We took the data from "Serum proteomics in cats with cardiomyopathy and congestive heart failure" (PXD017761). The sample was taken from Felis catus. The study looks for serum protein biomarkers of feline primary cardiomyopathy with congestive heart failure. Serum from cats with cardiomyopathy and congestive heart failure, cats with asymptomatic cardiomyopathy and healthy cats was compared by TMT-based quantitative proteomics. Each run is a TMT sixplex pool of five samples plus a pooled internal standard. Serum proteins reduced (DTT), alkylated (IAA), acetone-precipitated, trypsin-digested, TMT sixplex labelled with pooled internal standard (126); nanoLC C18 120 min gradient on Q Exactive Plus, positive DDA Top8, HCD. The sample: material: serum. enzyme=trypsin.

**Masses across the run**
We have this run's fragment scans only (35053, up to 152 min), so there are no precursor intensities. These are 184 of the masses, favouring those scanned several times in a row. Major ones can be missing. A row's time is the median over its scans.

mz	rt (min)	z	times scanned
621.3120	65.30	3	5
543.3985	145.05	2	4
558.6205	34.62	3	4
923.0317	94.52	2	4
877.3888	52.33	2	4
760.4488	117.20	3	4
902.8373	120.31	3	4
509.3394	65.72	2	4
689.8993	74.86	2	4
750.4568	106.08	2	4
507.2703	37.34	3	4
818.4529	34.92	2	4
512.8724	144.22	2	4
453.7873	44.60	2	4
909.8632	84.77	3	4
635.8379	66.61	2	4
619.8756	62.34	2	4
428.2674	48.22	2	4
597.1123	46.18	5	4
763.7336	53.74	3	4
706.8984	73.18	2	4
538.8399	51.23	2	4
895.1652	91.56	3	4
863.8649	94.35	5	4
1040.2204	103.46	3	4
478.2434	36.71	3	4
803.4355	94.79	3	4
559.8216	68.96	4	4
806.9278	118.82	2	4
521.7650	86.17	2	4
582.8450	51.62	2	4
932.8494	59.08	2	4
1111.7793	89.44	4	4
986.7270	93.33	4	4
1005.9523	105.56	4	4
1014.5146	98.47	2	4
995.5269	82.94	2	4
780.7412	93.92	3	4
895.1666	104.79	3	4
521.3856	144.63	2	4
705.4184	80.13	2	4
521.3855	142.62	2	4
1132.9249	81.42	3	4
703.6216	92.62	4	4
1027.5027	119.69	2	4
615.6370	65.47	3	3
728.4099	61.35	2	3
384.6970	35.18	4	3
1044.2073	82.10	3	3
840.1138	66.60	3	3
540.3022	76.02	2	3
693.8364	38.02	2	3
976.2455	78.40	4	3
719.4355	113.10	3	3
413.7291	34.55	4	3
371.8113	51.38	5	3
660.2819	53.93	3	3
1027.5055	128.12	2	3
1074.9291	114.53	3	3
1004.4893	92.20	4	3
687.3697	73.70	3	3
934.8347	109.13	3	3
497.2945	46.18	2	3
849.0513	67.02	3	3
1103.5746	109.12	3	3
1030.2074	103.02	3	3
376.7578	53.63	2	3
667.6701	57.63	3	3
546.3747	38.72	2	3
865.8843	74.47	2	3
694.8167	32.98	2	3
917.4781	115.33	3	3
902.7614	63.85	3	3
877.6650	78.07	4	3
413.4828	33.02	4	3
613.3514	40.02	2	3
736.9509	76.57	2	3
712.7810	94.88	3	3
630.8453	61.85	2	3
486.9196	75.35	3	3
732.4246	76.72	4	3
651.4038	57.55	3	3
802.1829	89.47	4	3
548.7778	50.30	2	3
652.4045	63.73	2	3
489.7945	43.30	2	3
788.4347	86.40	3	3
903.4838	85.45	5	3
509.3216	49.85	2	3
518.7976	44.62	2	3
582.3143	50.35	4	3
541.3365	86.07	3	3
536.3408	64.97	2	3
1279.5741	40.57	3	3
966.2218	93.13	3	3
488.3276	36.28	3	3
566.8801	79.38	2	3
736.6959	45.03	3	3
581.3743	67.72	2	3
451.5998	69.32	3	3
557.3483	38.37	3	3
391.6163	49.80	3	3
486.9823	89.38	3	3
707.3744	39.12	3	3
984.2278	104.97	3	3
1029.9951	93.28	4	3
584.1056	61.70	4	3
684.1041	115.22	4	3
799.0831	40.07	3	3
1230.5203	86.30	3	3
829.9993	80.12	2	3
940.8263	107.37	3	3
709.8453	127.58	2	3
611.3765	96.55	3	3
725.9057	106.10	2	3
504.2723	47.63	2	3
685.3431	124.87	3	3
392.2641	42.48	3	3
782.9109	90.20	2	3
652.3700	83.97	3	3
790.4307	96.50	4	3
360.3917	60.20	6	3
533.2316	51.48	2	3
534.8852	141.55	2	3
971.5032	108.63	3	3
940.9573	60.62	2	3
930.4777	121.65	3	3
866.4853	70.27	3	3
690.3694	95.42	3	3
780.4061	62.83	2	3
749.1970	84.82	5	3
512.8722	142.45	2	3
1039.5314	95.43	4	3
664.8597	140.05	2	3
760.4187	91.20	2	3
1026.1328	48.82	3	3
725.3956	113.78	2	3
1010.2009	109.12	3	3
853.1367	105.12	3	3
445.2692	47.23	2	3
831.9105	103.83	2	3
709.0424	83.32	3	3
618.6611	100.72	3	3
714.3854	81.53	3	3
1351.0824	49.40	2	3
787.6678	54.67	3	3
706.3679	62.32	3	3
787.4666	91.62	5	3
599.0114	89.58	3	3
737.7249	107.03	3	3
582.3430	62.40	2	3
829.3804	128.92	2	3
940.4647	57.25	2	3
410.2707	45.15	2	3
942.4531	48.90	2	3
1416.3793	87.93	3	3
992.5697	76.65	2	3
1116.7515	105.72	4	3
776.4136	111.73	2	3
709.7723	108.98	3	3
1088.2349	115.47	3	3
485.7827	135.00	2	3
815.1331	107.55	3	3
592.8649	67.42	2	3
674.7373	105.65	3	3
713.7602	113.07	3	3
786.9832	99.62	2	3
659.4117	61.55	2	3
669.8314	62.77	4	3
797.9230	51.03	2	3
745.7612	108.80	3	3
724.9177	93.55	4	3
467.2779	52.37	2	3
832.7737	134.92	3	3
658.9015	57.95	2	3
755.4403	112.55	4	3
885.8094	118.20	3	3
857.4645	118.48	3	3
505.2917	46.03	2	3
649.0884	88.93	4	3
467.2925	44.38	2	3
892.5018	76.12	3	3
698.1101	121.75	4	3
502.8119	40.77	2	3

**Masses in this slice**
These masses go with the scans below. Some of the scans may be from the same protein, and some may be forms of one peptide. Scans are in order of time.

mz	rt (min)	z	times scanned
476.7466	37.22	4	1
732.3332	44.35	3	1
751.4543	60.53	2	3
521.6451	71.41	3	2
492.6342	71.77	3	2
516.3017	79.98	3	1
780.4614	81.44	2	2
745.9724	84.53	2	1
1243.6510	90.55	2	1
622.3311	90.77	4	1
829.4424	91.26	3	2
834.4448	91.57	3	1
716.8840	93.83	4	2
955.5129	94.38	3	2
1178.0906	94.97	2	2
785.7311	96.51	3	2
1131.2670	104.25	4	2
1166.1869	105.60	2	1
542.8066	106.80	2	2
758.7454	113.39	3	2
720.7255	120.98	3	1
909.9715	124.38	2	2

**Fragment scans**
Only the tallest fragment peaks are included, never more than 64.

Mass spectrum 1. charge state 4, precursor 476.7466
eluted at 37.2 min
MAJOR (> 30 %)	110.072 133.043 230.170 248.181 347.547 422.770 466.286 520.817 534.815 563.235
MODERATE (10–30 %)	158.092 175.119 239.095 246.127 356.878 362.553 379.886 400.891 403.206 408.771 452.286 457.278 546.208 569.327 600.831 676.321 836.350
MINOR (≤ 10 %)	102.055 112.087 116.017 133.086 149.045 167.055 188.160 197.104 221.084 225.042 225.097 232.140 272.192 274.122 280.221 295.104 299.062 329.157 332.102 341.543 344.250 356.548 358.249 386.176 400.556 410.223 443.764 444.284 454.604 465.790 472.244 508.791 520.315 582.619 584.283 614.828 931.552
Candidate: (tmt)-K(tmt)QESHC(cam)IC(cam)GNGR, 0.99
Source protein: Alpha-2-macroglobulin (A2M, A0ABI7YCN6)
Ions assigned: 110.07 -> immonium H | 133.04 -> immonium C(cam) | 563.24 -> y5 | 534.82 -> b5^2 | 466.29 -> b4^2 | 422.77 -> b3^2 | 230.17 -> whole tag | 403.21 -> y4 | 676.32 -> y6 | 246.13 -> internal-C(cam)I-CO | 175.12 -> y1 | 836.35 -> y7 | 158.09 -> y1-NH3 | 356.88 -> b5^3 | 457.28 -> b4-H2O^2 | 546.21 -> y5-NH3 | 358.25 -> b2^2 | 410.22 -> b6^3 | 614.83 -> b6^2 | 332.10 -> internal-C(cam)GN | 197.10 -> internal-SH-CO | 112.09 -> immonium R-NH3 | 225.10 -> internal-SH | 472.24 -> precursor-H2O^4 | 329.16 -> y3-NH3 | 386.18 -> y4-NH3 | 232.14 -> y2 | 274.12 -> internal-C(cam)I | 102.06 -> immonium E | 931.55 -> b4

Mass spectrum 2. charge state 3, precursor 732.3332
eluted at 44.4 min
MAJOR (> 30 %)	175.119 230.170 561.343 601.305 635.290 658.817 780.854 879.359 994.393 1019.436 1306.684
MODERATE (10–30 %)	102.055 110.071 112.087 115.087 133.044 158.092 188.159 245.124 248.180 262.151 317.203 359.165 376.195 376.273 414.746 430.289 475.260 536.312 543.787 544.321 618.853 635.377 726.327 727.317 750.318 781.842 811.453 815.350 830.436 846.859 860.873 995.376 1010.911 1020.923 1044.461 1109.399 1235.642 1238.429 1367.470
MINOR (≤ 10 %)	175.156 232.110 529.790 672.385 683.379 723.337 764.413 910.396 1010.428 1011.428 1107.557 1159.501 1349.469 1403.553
Candidate: (tmt)-SLNQREEDDEDC(cam)VNSR, 0.99
Source protein: Alpha-2-macroglobulin (A2M, A0ABI7YCN6)
Ions assigned: 230.17 -> whole tag | 780.85 -> b11^2 | 635.29 -> y5 | 601.31 -> b8^2 | 658.82 -> b9^2 | 175.12 -> y1 | 994.39 -> y8 | 879.36 -> y7 | 430.29 -> b2 | 860.87 -> b12^2 | 750.32 -> y6 | 726.33 -> precursor-H2O^3 | 317.20 -> b1 | 133.04 -> immonium C(cam) | 112.09 -> immonium R-NH3 | 376.20 -> y3 | 158.09 -> y1-NH3 | 544.32 -> b3 | 359.17 -> y3-NH3 | 102.06 -> immonium E | 262.15 -> y2 | 543.79 -> b7^2 | 475.26 -> y4 | 1109.40 -> y9 | 414.75 -> b5^2 | 811.45 -> b5-NH3 | 245.12 -> y2-NH3 | 1349.47 -> y11-H2O | 723.34 -> b10^2 | 910.40 -> b13^2 | 672.39 -> b4

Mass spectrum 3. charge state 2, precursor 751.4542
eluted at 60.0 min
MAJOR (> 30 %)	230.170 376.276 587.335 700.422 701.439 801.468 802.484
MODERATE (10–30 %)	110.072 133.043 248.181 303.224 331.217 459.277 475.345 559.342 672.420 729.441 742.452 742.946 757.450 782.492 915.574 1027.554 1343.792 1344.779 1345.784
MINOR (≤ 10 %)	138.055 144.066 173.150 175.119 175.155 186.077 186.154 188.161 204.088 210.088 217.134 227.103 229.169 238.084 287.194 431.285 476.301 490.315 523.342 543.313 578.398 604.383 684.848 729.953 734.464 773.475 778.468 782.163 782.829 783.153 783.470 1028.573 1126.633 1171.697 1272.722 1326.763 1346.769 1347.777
Candidate: (tmt)-TQQLTPEVK(tmt), 0.99
Source protein: Alpha-2-macroglobulin (A2M, A0ABI7YCN6)
Ions assigned: 230.17 -> whole tag | 701.44 -> y4 | 376.28 -> y1 | 587.34 -> b3 | 801.47 -> b5 | 700.42 -> b4 | 802.48 -> y5 | 475.35 -> y2 | 331.22 -> b1 | 459.28 -> b2 | 559.34 -> a3 | 742.95 -> precursor-NH3^2 | 303.22 -> a1 | 672.42 -> a4 | 742.45 -> precursor-H2O^2 | 1027.55 -> b7 | 915.57 -> y6 | 1171.70 -> y8 | 431.29 -> a2 | 773.48 -> a5 | 604.38 -> y3 | 1126.63 -> b8 | 227.10 -> internal-PE

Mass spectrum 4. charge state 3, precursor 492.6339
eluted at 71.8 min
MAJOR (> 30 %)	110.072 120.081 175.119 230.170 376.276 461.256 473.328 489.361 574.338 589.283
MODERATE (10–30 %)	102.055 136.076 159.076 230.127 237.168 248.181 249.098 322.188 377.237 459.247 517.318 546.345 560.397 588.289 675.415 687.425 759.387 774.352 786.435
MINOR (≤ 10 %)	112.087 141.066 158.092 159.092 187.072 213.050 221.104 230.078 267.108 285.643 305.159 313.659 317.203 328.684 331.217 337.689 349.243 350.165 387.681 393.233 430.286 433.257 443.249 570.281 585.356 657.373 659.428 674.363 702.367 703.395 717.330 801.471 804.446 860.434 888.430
Candidate: (tmt)-SGSLLNN(deam)AIK(tmt), 0.95
Source protein: Alpha-2-macroglobulin (A2M, A0ABI7YCN6)
Ions assigned: 376.28 -> y1 | 230.17 -> whole tag | 489.36 -> y2 | 574.34 -> b4 | 461.26 -> b3 | 546.35 -> a4 | 560.40 -> y3 | 687.43 -> b5 | 433.26 -> a3 | 443.25 -> b3-H2O | 317.20 -> b1 | 659.43 -> a5 | 801.47 -> b6

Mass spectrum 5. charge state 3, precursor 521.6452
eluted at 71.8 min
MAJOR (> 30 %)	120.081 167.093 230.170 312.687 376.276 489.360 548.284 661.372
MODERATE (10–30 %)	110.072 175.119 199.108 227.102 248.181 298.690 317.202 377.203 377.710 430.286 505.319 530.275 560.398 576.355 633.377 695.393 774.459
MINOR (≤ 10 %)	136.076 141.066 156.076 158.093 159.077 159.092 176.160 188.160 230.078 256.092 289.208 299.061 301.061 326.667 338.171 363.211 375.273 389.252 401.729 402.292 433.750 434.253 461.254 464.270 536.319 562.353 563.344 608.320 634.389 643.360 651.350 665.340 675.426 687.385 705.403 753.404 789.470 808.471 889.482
Relative to scan 4, the neutral mass is about 87.03 Da heavier. Shared peaks include scan 4's b1, y1, y2 and y3. Shifted by that mass: scan 4's b3 to 548.28 (b4 here), b4 to 661.37 (b5 here), b5 to 774.46 (b6 here).
Candidate: (tmt)-SSGSLLNN(deam)AIK(tmt), 0.75; alternatively (tmt)-SSGSLLN(deam)NAIK(tmt), 0.20
Source protein: Alpha-2-macroglobulin (A2M, A0ABI7YCN6)
Ions assigned for the first candidate: 376.28 -> y1 | 230.17 -> whole tag | 661.37 -> b5 | 548.28 -> b4 | 489.36 -> y2 | 633.38 -> a5 | 560.40 -> y3 | 317.20 -> b1 | 530.28 -> b4-H2O | 774.46 -> b6 | 675.43 -> y4 | 461.25 -> b3 | 789.47 -> y5 | 643.36 -> b5-H2O | 289.21 -> a1

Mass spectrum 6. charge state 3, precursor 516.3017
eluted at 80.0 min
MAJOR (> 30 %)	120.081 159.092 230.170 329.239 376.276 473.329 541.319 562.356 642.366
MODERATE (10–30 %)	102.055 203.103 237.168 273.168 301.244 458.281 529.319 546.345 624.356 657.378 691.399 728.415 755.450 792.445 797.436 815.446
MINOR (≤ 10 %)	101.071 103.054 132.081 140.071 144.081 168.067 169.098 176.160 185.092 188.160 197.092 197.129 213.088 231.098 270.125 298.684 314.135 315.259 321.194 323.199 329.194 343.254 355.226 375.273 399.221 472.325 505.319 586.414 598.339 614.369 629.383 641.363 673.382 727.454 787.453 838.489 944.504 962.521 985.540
Candidate: (tmt)-VPDTITEWK(tmt), 0.99
Source protein: Alpha-2-macroglobulin (A2M, A0ABI7YCN6)
Ions assigned: 376.28 -> y1 | 230.17 -> whole tag | 642.37 -> b4 | 562.36 -> y2 | 329.24 -> b1 | 541.32 -> b3 | 159.09 -> immonium W | 301.24 -> a1 | 792.45 -> y4 | 691.40 -> y3 | 203.10 -> internal-TE-CO | 624.36 -> b4-H2O | 755.45 -> b5 | 273.17 -> y2-NH3^2 | 102.06 -> immonium E | 838.49 -> b6-H2O | 231.10 -> internal-TE | 213.09 -> internal-PD | 727.45 -> a5 | 614.37 -> a4 | 185.09 -> internal-PD-CO | 673.38 -> y3-H2O | 314.14 -> internal-PDT | 985.54 -> b7
Probably mixed in: (tmt)-LDAQASFLPK(tmt) (3+), giving 458.28 -> b2 | 473.33 -> y2 | 529.32 -> b3 | 586.41 -> y3 | 657.38 -> b4 | 728.42 -> b5 | 815.45 -> b6 | 962.52 -> b7

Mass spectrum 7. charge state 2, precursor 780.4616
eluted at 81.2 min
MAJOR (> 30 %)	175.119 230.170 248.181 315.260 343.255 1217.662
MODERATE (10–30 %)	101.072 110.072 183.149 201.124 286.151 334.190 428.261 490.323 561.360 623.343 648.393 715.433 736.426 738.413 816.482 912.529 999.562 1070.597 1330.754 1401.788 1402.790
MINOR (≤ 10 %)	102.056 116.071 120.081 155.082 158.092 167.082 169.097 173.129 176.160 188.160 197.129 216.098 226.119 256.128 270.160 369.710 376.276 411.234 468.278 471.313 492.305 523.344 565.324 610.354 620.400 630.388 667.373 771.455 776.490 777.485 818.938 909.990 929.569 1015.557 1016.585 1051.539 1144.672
Candidate: (tmt)-LFASPAISQLQR, 0.99
Source protein: Alpha-2-macroglobulin (A2M, A0ABI7YCN6)
Ions assigned: 230.17 -> whole tag | 343.26 -> b1 | 175.12 -> y1 | 1217.66 -> y11 | 315.26 -> a1 | 912.53 -> y8 | 648.39 -> b4 | 490.32 -> b2 | 816.48 -> b6 | 561.36 -> b3 | 1070.60 -> y10 | 999.56 -> y9 | 201.12 -> internal-IS | 286.15 -> y2-NH3 | 101.07 -> immonium Q | 173.13 -> internal-IS-CO | 169.10 -> internal-PA | 929.57 -> b7 | 216.10 -> internal-SQ | 120.08 -> immonium F | 620.40 -> a4 | 158.09 -> y1-NH3 | 256.13 -> internal-ASP | 610.35 -> internal-PAISQL | 771.46 -> precursor-H2O^2 | 630.39 -> b4-H2O

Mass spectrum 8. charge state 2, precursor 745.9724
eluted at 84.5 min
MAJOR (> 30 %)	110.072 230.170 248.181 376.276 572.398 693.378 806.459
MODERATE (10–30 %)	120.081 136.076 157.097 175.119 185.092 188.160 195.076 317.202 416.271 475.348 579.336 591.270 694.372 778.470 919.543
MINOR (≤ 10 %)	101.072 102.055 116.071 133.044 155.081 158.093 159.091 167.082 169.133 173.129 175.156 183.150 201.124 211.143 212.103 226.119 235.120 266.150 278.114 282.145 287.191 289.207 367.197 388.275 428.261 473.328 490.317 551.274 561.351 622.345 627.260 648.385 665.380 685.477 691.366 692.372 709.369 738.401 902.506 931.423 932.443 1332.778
Candidate: (tmt)-SVYNLLPVK(tmt), 0.99
Source protein: Alpha-2-macroglobulin (A2M, A0ABI7YCN6)
Ions assigned: 230.17 -> whole tag | 376.28 -> y1 | 572.40 -> y3 | 806.46 -> b5 | 693.38 -> b4 | 136.08 -> immonium Y | 919.54 -> b6 | 317.20 -> b1 | 416.27 -> b2 | 579.34 -> b3 | 475.35 -> y2 | 778.47 -> a5 | 685.48 -> y4 | 388.28 -> a2 | 289.21 -> a1 | 665.38 -> a4

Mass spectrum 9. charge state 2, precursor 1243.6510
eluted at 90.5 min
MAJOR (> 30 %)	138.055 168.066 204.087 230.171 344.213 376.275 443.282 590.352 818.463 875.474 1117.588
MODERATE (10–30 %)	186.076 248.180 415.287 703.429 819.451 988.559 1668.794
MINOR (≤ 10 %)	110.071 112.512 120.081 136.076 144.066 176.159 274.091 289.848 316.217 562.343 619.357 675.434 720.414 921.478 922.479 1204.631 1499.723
Candidate: (tmt)-NVFIN(deam)GIMYSPVSNTNEK(tmt), 0.99
Source protein: Alpha-2-macroglobulin (A2M, A0ABI7YCN6)
Ions assigned: 230.17 -> whole tag | 344.21 -> b1 | 818.46 -> b5 | 443.28 -> b2 | 590.35 -> b3 | 376.28 -> y1 | 1117.59 -> y8 | 875.47 -> b6 | 988.56 -> b7 | 415.29 -> a2 | 703.43 -> b4 | 922.48 -> y6 M+1 | 120.08 -> immonium F | 1204.63 -> y9 | 921.48 -> y6 | 675.43 -> a4 | 720.41 -> y4 | 619.36 -> y3 | 562.34 -> a3 | 316.22 -> a1 | 136.08 -> immonium Y

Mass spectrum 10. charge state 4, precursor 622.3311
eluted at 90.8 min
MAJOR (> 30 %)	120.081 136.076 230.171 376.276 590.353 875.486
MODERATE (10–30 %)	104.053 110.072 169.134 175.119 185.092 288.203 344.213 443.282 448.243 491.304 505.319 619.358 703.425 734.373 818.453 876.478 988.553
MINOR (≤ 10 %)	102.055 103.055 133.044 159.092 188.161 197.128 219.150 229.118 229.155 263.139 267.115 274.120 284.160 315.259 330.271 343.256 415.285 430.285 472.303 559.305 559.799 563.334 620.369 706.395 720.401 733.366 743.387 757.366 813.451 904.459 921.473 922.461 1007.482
Same neutral mass as scan 9, in a different charge state and at about the same time. The peaks in common include scan 9's b4, b5, b6, b7, y1, y3, y4 and y6.
Candidate: (tmt)-NVFIN(deam)GIMYSPVSNTNEK(tmt), 0.99
Source protein: Alpha-2-macroglobulin (A2M, A0ABI7YCN6)
Ions assigned: 120.08 -> immonium F | 230.17 -> whole tag | 376.28 -> y1 | 875.49 -> b6 | 590.35 -> b3 | 136.08 -> immonium Y | 505.32 -> y2 | 443.28 -> b2 | 169.13 -> internal-PV-CO | 619.36 -> y3 | 344.21 -> b1 | 818.45 -> b5 | 104.05 -> immonium M | 703.43 -> b4 | 185.09 -> internal-SP | 988.55 -> b7 | 921.47 -> y6 | 197.13 -> internal-PV | 415.29 -> a2 | 559.31 -> y8^2 | 904.46 -> y6-NH3 | 284.16 -> internal-SPV | 720.40 -> y4 | 229.12 -> internal-IN(deam) | 102.06 -> immonium E

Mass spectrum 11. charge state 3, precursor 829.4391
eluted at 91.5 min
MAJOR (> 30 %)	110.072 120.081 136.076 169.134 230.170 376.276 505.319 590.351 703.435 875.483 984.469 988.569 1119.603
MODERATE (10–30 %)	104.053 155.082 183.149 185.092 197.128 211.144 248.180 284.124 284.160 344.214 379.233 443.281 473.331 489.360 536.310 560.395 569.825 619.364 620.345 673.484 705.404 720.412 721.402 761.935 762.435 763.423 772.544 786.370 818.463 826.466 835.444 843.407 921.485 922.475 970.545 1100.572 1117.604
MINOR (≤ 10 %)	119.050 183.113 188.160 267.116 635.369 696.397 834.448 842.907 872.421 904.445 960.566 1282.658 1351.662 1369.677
The same neutral mass as scan 10, at another charge. Shared peaks include that scan's b5, b6, b7, y1, y2, y3, y4 and y6.
Candidate: (tmt)-NVFIN(deam)GIMYSPVSNTNEK(tmt), 0.99
Source protein: Alpha-2-macroglobulin (A2M, A0ABI7YCN6)
Ions assigned: 230.17 -> whole tag | 376.28 -> y1 | 136.08 -> immonium Y | 875.48 -> b6 | 703.44 -> b4 | 988.57 -> b7 | 120.08 -> immonium F | 590.35 -> b3 | 1119.60 -> b8 | 169.13 -> internal-PV-CO | 505.32 -> y2 | 720.41 -> y4 | 818.46 -> b5 | 443.28 -> b2 | 104.05 -> immonium M | 619.36 -> y3 | 921.49 -> y6 | 1117.60 -> y8 | 197.13 -> internal-PV | 344.21 -> b1 | 284.16 -> internal-SPV | 1100.57 -> y8-NH3 | 185.09 -> internal-SP | 970.55 -> b7-H2O | 960.57 -> a7 | 1282.66 -> b9 | 834.45 -> y5

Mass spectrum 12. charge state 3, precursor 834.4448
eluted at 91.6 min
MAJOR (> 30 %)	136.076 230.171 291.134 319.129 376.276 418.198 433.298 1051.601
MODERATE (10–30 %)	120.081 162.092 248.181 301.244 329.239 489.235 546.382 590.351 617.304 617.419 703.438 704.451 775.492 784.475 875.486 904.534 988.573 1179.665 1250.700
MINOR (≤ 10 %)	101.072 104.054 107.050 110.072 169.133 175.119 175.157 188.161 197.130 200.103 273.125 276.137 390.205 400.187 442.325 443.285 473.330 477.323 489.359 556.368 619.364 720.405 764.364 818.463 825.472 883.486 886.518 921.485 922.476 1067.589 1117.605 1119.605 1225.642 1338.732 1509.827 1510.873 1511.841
Against scan 11, the neutral mass is about 15.02 Da heavier. Recurring here: scan 11's b2, b3, b4, y1, y3, y4, y6 and y8.
Candidate: (tmt)-NVFINGIM(ox)YSPVSNTNEK(tmt), 0.90
Source protein: Alpha-2-macroglobulin (A2M, A0ABI7YCN6)
Ions assigned: 230.17 -> whole tag | 376.28 -> y1 | 136.08 -> immonium Y | 120.08 -> immonium F | 703.44 -> b4 | 590.35 -> b3 | 1117.61 -> y8 | 720.41 -> y4 | 921.49 -> y6 | 104.05 -> immonium M | 619.36 -> y3 | 443.29 -> b2

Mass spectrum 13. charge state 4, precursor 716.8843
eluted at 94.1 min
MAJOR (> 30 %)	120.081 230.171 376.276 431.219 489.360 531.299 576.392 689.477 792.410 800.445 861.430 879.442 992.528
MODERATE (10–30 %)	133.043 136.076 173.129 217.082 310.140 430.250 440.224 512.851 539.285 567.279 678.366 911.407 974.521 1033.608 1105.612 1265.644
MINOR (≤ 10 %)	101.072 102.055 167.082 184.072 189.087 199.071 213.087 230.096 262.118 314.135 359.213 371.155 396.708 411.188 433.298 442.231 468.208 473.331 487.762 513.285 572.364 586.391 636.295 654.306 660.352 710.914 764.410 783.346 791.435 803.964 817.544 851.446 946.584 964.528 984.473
Candidate: (tmt)-EATFNSLLC(cam)PPDTGVSEQLSLK(tmt), 0.99
Source protein: Alpha-2-macroglobulin (A2M, A0ABI7YCN6)
Ions assigned: 576.39 -> y3 | 376.28 -> y1 | 879.44 -> b6 | 800.45 -> y13^2 | 489.36 -> y2 | 120.08 -> immonium F | 861.43 -> b6-H2O | 992.53 -> b7 | 230.17 -> whole tag | 792.41 -> b5 | 531.30 -> b3 | 689.48 -> y4 | 133.04 -> immonium C(cam) | 678.37 -> b4 | 1105.61 -> b8 | 567.28 -> internal-PPDTGV | 310.14 -> internal-PPD | 1033.61 -> y7 | 217.08 -> internal-DT | 1265.64 -> b9 | 974.52 -> b7-H2O | 430.25 -> b2 | 359.21 -> b1 | 468.21 -> internal-PPDTG | 817.54 -> y5 | 101.07 -> immonium Q | 213.09 -> internal-PD | 851.45 -> a6 | 964.53 -> a7 | 411.19 -> internal-PPDT | 371.16 -> internal-PDTG | 102.06 -> immonium E | 791.44 -> y13-H2O^2 | 513.29 -> b3-H2O | 262.12 -> internal-FN | 314.14 -> internal-PDT | 199.07 -> internal-DT-H2O | 764.41 -> a5 | 189.09 -> internal-DT-CO | 946.58 -> y6 | 660.35 -> b4-H2O

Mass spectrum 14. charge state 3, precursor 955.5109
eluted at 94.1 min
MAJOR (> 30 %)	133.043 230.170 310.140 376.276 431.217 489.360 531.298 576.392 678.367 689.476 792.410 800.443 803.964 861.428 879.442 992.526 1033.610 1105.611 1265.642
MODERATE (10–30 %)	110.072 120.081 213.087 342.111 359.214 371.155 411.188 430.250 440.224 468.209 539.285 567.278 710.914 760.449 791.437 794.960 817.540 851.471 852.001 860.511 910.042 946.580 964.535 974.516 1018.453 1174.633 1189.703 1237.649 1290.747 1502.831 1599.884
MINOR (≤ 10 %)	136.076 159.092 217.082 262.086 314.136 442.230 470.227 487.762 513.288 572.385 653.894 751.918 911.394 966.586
The same neutral mass as scan 13, at another charge and at about the same time. The peaks in common include that scan's y1, y2, y3, y4, y5, y6, y7 and y13^2.
Candidate: (tmt)-EATFNSLLC(cam)PPDTGVSEQLSLK(tmt), 0.99
Source protein: Alpha-2-macroglobulin (A2M, A0ABI7YCN6)
Ions assigned: 800.44 -> y13^2 | 879.44 -> b6 | 376.28 -> y1 | 576.39 -> y3 | 992.53 -> b7 | 1105.61 -> b8 | 230.17 -> whole tag | 792.41 -> b5 | 1033.61 -> y7 | 1265.64 -> b9 | 861.43 -> b6-H2O | 689.48 -> y4 | 531.30 -> b3 | 133.04 -> immonium C(cam) | 678.37 -> b4 | 489.36 -> y2 | 310.14 -> internal-PPD | 567.28 -> internal-PPDTGV | 1237.65 -> a9 | 120.08 -> immonium F | 817.54 -> y5 | 1599.88 -> y13 | 430.25 -> b2 | 359.21 -> b1 | 974.52 -> b7-H2O | 1502.83 -> y12 | 1189.70 -> y9 | 964.54 -> a7 | 411.19 -> internal-PPDT | 946.58 -> y6 | 791.44 -> y13-H2O^2 | 468.21 -> internal-PPDTG | 213.09 -> internal-PD | 1290.75 -> y10 | 371.16 -> internal-PDTG | 751.92 -> y12^2 | 513.29 -> b3-H2O | 217.08 -> internal-DT | 314.14 -> internal-PDT | 470.23 -> internal-PDTGV

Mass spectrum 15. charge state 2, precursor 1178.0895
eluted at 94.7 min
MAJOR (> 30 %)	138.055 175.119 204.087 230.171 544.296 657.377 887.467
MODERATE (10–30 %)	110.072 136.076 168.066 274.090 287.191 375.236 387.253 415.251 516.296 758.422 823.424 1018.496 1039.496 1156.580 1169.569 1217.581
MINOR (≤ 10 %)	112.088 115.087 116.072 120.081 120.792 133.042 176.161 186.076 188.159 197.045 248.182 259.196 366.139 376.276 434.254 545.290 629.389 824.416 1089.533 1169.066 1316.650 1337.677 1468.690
Candidate: (tmt)-GQELTEMAQVSEAFTETVR, 0.99
Source protein: Alpha-2-macroglobulin (A2M, A0ABI7YCN6)
Ions assigned: 230.17 -> whole tag | 544.30 -> b3 | 175.12 -> y1 | 887.47 -> b6 | 657.38 -> b4 | 375.24 -> y3 | 287.19 -> b1 | 415.25 -> b2 | 823.42 -> y7 | 516.30 -> a3 | 1217.58 -> b9 | 1039.50 -> y9 | 1018.50 -> b7 | 1169.57 -> precursor-NH3^2 | 387.25 -> a2 | 758.42 -> b5 | 120.08 -> immonium F | 1316.65 -> b10 | 1089.53 -> b8 | 112.09 -> immonium R-NH3 | 1468.69 -> y13 | 1169.07 -> precursor-H2O^2 | 1337.68 -> y12 | 259.20 -> a1

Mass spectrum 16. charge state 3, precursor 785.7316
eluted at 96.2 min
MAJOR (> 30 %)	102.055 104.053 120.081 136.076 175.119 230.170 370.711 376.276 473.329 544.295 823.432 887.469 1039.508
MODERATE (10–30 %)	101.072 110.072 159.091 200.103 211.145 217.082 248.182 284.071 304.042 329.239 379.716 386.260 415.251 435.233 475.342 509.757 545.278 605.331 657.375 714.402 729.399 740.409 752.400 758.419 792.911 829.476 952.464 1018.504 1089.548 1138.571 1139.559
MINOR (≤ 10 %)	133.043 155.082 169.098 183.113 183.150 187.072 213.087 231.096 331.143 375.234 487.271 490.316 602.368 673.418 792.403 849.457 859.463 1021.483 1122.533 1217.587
Same neutral mass as scan 15, at another charge, but 2 min later. Shared peaks include scan 15's b6, b7, b8, b9, y1, y3, y7 and y9.
Candidate: (tmt)-GQELTEMAQVSEAFTETVR, 0.99
Source protein: Alpha-2-macroglobulin (A2M, A0ABI7YCN6)
Ions assigned: 887.47 -> b6 | 120.08 -> immonium F | 230.17 -> whole tag | 1039.51 -> y9 | 544.30 -> b3 | 175.12 -> y1 | 104.05 -> immonium M | 823.43 -> y7 | 102.06 -> immonium E | 1018.50 -> b7 | 1138.57 -> y10 | 657.38 -> b4 | 752.40 -> y6 | 1089.55 -> b8 | 605.33 -> y5 | 101.07 -> immonium Q | 740.41 -> b5-H2O | 758.42 -> b5 | 952.46 -> y8 | 415.25 -> b2 | 200.10 -> internal-AQ | 217.08 -> internal-SE | 213.09 -> internal-TE-H2O | 1217.59 -> b9 | 231.10 -> internal-TE | 375.23 -> y3 | 331.14 -> internal-MAQ | 1021.48 -> y9-H2O

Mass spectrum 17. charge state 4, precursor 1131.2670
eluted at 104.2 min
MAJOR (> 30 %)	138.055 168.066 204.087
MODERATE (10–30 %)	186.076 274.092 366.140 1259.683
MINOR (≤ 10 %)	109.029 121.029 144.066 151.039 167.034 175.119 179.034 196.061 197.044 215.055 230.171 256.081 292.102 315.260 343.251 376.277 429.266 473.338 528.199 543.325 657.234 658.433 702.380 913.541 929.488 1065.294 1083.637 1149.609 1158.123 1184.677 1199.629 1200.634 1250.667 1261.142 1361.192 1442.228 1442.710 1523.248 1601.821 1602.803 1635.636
Candidate: (tmt)-AGALC(cam)LSN(HexNAc4Hex5NeuAc2)DTGLGLSLPASLR via the M+2 peak, 0.90
Source protein: Alpha-2-macroglobulin (A2M, A0ABI7YCN6)
Ions assigned: 138.06 -> ox HexNAc fragment | 204.09 -> ox HexNAc | 168.07 -> ox HexNAc-2H2O | 274.09 -> ox NeuAc-H2O | 366.14 -> ox HexHexNAc | 186.08 -> ox HexNAc-H2O | 1259.68 -> Y1^2 | 292.10 -> ox NeuAc | 230.17 -> whole tag | 144.07 -> ox HexNAc fragment | 175.12 -> y1 | 543.33 -> y5 | 1158.12 -> Y0^2 | 1523.25 -> Y4^2 | 1442.71 -> b13-NH3 | 429.27 -> b3 | 913.54 -> y9 | 1442.23 -> Y3^2 | 528.20 -> ox Hex2HexNAc | 702.38 -> b5 | 657.23 -> ox HexHexNAcNeuAc | 1083.64 -> y11

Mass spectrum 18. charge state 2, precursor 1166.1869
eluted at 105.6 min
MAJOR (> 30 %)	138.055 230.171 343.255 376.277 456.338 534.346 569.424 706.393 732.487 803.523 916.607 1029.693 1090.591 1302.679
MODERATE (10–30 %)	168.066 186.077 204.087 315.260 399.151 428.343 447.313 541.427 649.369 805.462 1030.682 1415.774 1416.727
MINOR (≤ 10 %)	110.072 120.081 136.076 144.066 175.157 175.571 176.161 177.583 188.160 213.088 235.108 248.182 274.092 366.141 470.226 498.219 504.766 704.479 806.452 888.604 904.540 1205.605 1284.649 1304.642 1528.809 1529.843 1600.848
Candidate: (tmt)-LLIYAILPDGEVVGDSAK(tmt), 0.99
Source protein: Alpha-2-macroglobulin (A2M, A0ABI7YCN6)
Ions assigned: 456.34 -> b2 | 230.17 -> whole tag | 803.52 -> b5 | 569.42 -> b3 | 343.26 -> b1 | 534.35 -> y3 | 1302.68 -> y11 | 916.61 -> b6 | 732.49 -> b4 | 376.28 -> y1 | 706.39 -> y5 | 1029.69 -> b7 | 1090.59 -> y9 | 315.26 -> a1 | 428.34 -> a2 | 805.46 -> y6 | 399.15 -> internal-PDGE | 649.37 -> y4 | 541.43 -> a3 | 447.31 -> y2 | 904.54 -> y7 | 213.09 -> internal-PD | 136.08 -> immonium Y | 498.22 -> internal-PDGEV | 235.11 -> internal-YA

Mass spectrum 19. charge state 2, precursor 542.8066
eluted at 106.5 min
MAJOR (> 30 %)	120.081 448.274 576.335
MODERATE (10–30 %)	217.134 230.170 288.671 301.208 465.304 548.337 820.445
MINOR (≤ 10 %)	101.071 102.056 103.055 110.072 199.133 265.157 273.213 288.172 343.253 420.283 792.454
Candidate: (tmt)-AFQPFFV, 0.90
Source protein: Alpha-2-macroglobulin (A2M, A0ABI7YCN6)
Ions assigned: 120.08 -> immonium F | 576.34 -> b3 | 448.27 -> b2 | 230.17 -> whole tag | 301.21 -> b1 | 548.34 -> a3 | 820.45 -> b5 | 265.16 -> y2 | 273.21 -> a1 | 101.07 -> immonium Q | 420.28 -> a2

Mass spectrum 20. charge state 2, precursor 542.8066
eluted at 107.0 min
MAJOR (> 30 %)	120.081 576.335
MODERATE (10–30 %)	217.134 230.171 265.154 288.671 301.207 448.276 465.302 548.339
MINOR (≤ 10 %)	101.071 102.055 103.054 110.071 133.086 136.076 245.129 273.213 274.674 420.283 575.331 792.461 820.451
Same precursor as scan 19. Shared peaks include that scan's b1, b2, b3, b5 and y2.
Candidate: (tmt)-AFQPFFV, 0.90
Source protein: Alpha-2-macroglobulin (A2M, A0ABI7YCN6)
Ions assigned: 120.08 -> immonium F | 576.34 -> b3 | 448.28 -> b2 | 301.21 -> b1 | 217.13 -> internal-PF-CO | 548.34 -> a3 | 230.17 -> whole tag | 265.15 -> y2 | 820.45 -> b5 | 245.13 -> internal-PF | 101.07 -> immonium Q | 273.21 -> a1 | 792.46 -> a5 | 420.28 -> a2

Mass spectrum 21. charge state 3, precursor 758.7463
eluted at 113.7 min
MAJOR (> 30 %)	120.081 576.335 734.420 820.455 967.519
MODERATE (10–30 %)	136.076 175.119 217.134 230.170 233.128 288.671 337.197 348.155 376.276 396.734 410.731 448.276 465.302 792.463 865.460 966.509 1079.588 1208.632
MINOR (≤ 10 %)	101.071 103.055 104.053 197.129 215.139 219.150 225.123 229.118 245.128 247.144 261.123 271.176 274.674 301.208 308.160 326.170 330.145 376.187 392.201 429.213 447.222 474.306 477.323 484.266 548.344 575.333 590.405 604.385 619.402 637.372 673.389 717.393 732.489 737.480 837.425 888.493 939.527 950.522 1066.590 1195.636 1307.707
Against scan 19, this peptide measures about 1189.62 Da heavier. The peaks in common include scan 19's b1, b2, b3 and b5.
Candidate: (tmt)-AFQPFFVELTMPYSVIR, 0.99
Source protein: Alpha-2-macroglobulin (A2M, A0ABI7YCN6)
Ions assigned: 576.34 -> b3 | 120.08 -> immonium F | 734.42 -> y6 | 820.46 -> b5 | 967.52 -> b6 | 966.51 -> y8 | 217.13 -> internal-PF-CO | 175.12 -> y1 | 136.08 -> immonium Y | 865.46 -> y7 | 448.28 -> b2 | 230.17 -> whole tag | 1079.59 -> y9 | 1208.63 -> y10 | 348.16 -> internal-PYS | 792.46 -> a5 | 233.13 -> internal-PY-CO | 229.12 -> internal-VE | 219.15 -> internal-FV-CO | 330.15 -> internal-PYS-H2O | 301.21 -> b1 | 939.53 -> a6 | 548.34 -> a3 | 261.12 -> internal-PY | 247.14 -> internal-FV | 1066.59 -> b7 | 215.14 -> internal-LT | 245.13 -> internal-PF | 1195.64 -> b8 | 1307.71 -> y11 | 474.31 -> y4 | 717.39 -> y6-NH3 | 673.39 -> b4 | 447.22 -> internal-PYSV | 637.37 -> y5 | 197.13 -> internal-LT-H2O | 104.05 -> immonium M | 101.07 -> immonium Q | 271.18 -> y2-NH3 | 376.19 -> internal-FVE

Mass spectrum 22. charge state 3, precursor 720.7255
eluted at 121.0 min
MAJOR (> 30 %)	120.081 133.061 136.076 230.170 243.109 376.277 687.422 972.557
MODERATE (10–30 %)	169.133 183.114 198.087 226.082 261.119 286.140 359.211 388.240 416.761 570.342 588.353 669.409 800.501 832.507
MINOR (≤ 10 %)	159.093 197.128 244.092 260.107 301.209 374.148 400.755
Candidate: (tmt)-ASISVLGDILGSAMQNIQN, 0.90
Source protein: Alpha-2-macroglobulin (A2M, A0ABI7YCN6)
Ions assigned: 972.56 -> b8 | 687.42 -> b5 | 230.17 -> whole tag | 243.11 -> y2-H2O | 133.06 -> y1 | 588.35 -> b4 | 570.34 -> b4-H2O | 800.50 -> b6 | 286.14 -> internal-LGD | 388.24 -> b2 | 261.12 -> y2 | 669.41 -> b5-H2O | 244.09 -> y2-NH3 | 374.15 -> internal-MQN | 301.21 -> b1 | 260.11 -> internal-MQ

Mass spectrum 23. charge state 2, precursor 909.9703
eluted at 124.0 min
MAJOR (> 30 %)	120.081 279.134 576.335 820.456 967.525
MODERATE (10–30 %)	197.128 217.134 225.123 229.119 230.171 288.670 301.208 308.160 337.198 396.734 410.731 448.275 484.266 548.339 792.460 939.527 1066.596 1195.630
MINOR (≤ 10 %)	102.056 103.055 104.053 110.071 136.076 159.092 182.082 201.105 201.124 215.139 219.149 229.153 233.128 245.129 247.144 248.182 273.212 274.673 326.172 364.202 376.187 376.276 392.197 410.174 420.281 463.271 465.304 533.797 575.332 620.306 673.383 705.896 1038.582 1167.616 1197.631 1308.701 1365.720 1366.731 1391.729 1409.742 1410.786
Compared with scan 21, this peptide measures about 455.29 Da lighter. Shared peaks include scan 21's b1, b2, b3, b4, b5, b6, b7 and b8. Moved by the same mass: scan 21's y5 to 182.08 (y1 here), y6 to 279.13 (y2 here), y7 to 410.17 (y3 here).
Candidate: (tmt)-AFQPFFVELTMPY, 0.99
Source protein: Alpha-2-macroglobulin (A2M, A0ABI7YCN6)
Ions assigned: 576.34 -> b3 | 279.13 -> y2 | 120.08 -> immonium F | 820.46 -> b5 | 967.53 -> b6 | 448.28 -> b2 | 1066.60 -> b7 | 1195.63 -> b8 | 217.13 -> internal-PF-CO | 301.21 -> b1 | 230.17 -> whole tag | 197.13 -> internal-LT-H2O | 939.53 -> a6 | 548.34 -> a3 | 229.12 -> internal-VE | 792.46 -> a5 | 245.13 -> internal-PF | 219.15 -> internal-FV-CO | 201.12 -> internal-VE-CO | 136.08 -> immonium Y | 392.20 -> internal-PFF | 215.14 -> internal-LT | 247.14 -> internal-FV | 104.05 -> immonium M | 273.21 -> a1 | 620.31 -> internal-PFFVE | 376.19 -> internal-FVE | 673.38 -> b4 | 420.28 -> a2 | 102.06 -> immonium E | 410.17 -> y3 | 182.08 -> y1

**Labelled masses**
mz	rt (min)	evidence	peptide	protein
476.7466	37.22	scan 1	(tmt)-K(tmt)QESHC(cam)IC(cam)GNGR	A2M
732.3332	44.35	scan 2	(tmt)-SLNQREEDDEDC(cam)VNSR	A2M
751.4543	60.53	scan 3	(tmt)-TQQLTPEVK(tmt)	A2M
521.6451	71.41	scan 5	(tmt)-SSGSLLNN(deam)AIK(tmt) (site uncertain)	A2M
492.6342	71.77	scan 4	(tmt)-SGSLLNN(deam)AIK(tmt)	A2M
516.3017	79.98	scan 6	(tmt)-VPDTITEWK(tmt)	A2M
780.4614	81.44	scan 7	(tmt)-LFASPAISQLQR	A2M
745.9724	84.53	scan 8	(tmt)-SVYNLLPVK(tmt)	A2M
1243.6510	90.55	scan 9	(tmt)-NVFIN(deam)GIMYSPVSNTNEK(tmt)	A2M
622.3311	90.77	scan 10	(tmt)-NVFIN(deam)GIMYSPVSNTNEK(tmt)	A2M
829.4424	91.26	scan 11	(tmt)-NVFIN(deam)GIMYSPVSNTNEK(tmt)	A2M
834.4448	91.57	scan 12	(tmt)-NVFINGIM(ox)YSPVSNTNEK(tmt)	A2M
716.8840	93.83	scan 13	(tmt)-EATFNSLLC(cam)PPDTGVSEQLSLK(tmt)	A2M
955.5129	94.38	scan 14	(tmt)-EATFNSLLC(cam)PPDTGVSEQLSLK(tmt)	A2M
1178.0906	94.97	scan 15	(tmt)-GQELTEMAQVSEAFTETVR	A2M
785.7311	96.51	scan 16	(tmt)-GQELTEMAQVSEAFTETVR	A2M
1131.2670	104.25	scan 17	(tmt)-AGALC(cam)LSN(HexNAc4Hex5NeuAc2)DTGLGLSLPASLR via the M+2 peak	A2M
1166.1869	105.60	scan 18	(tmt)-LLIYAILPDGEVVGDSAK(tmt)	A2M
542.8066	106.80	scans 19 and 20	(tmt)-AFQPFFV	A2M
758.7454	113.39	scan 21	(tmt)-AFQPFFVELTMPYSVIR	A2M
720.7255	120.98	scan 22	(tmt)-ASISVLGDILGSAMQNIQN	A2M
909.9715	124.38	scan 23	(tmt)-AFQPFFVELTMPY	A2M

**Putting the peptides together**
- Scans 1, 2, 3, 4, 5, 6, 7, 8, 9, 10, 11, 12, 13, 14, 15, 16, 17, 18, 19, 20, 21, 22 and 23: 17 peptides of Alpha-2-macroglobulin (A2M, A0ABI7YCN6). These scans cover residues 529-546, 606-614, 622-655, 694-724, 750-796, 832-843, 903-924, 936-954, 983-991 and 1072-1082 of its 1464 residues.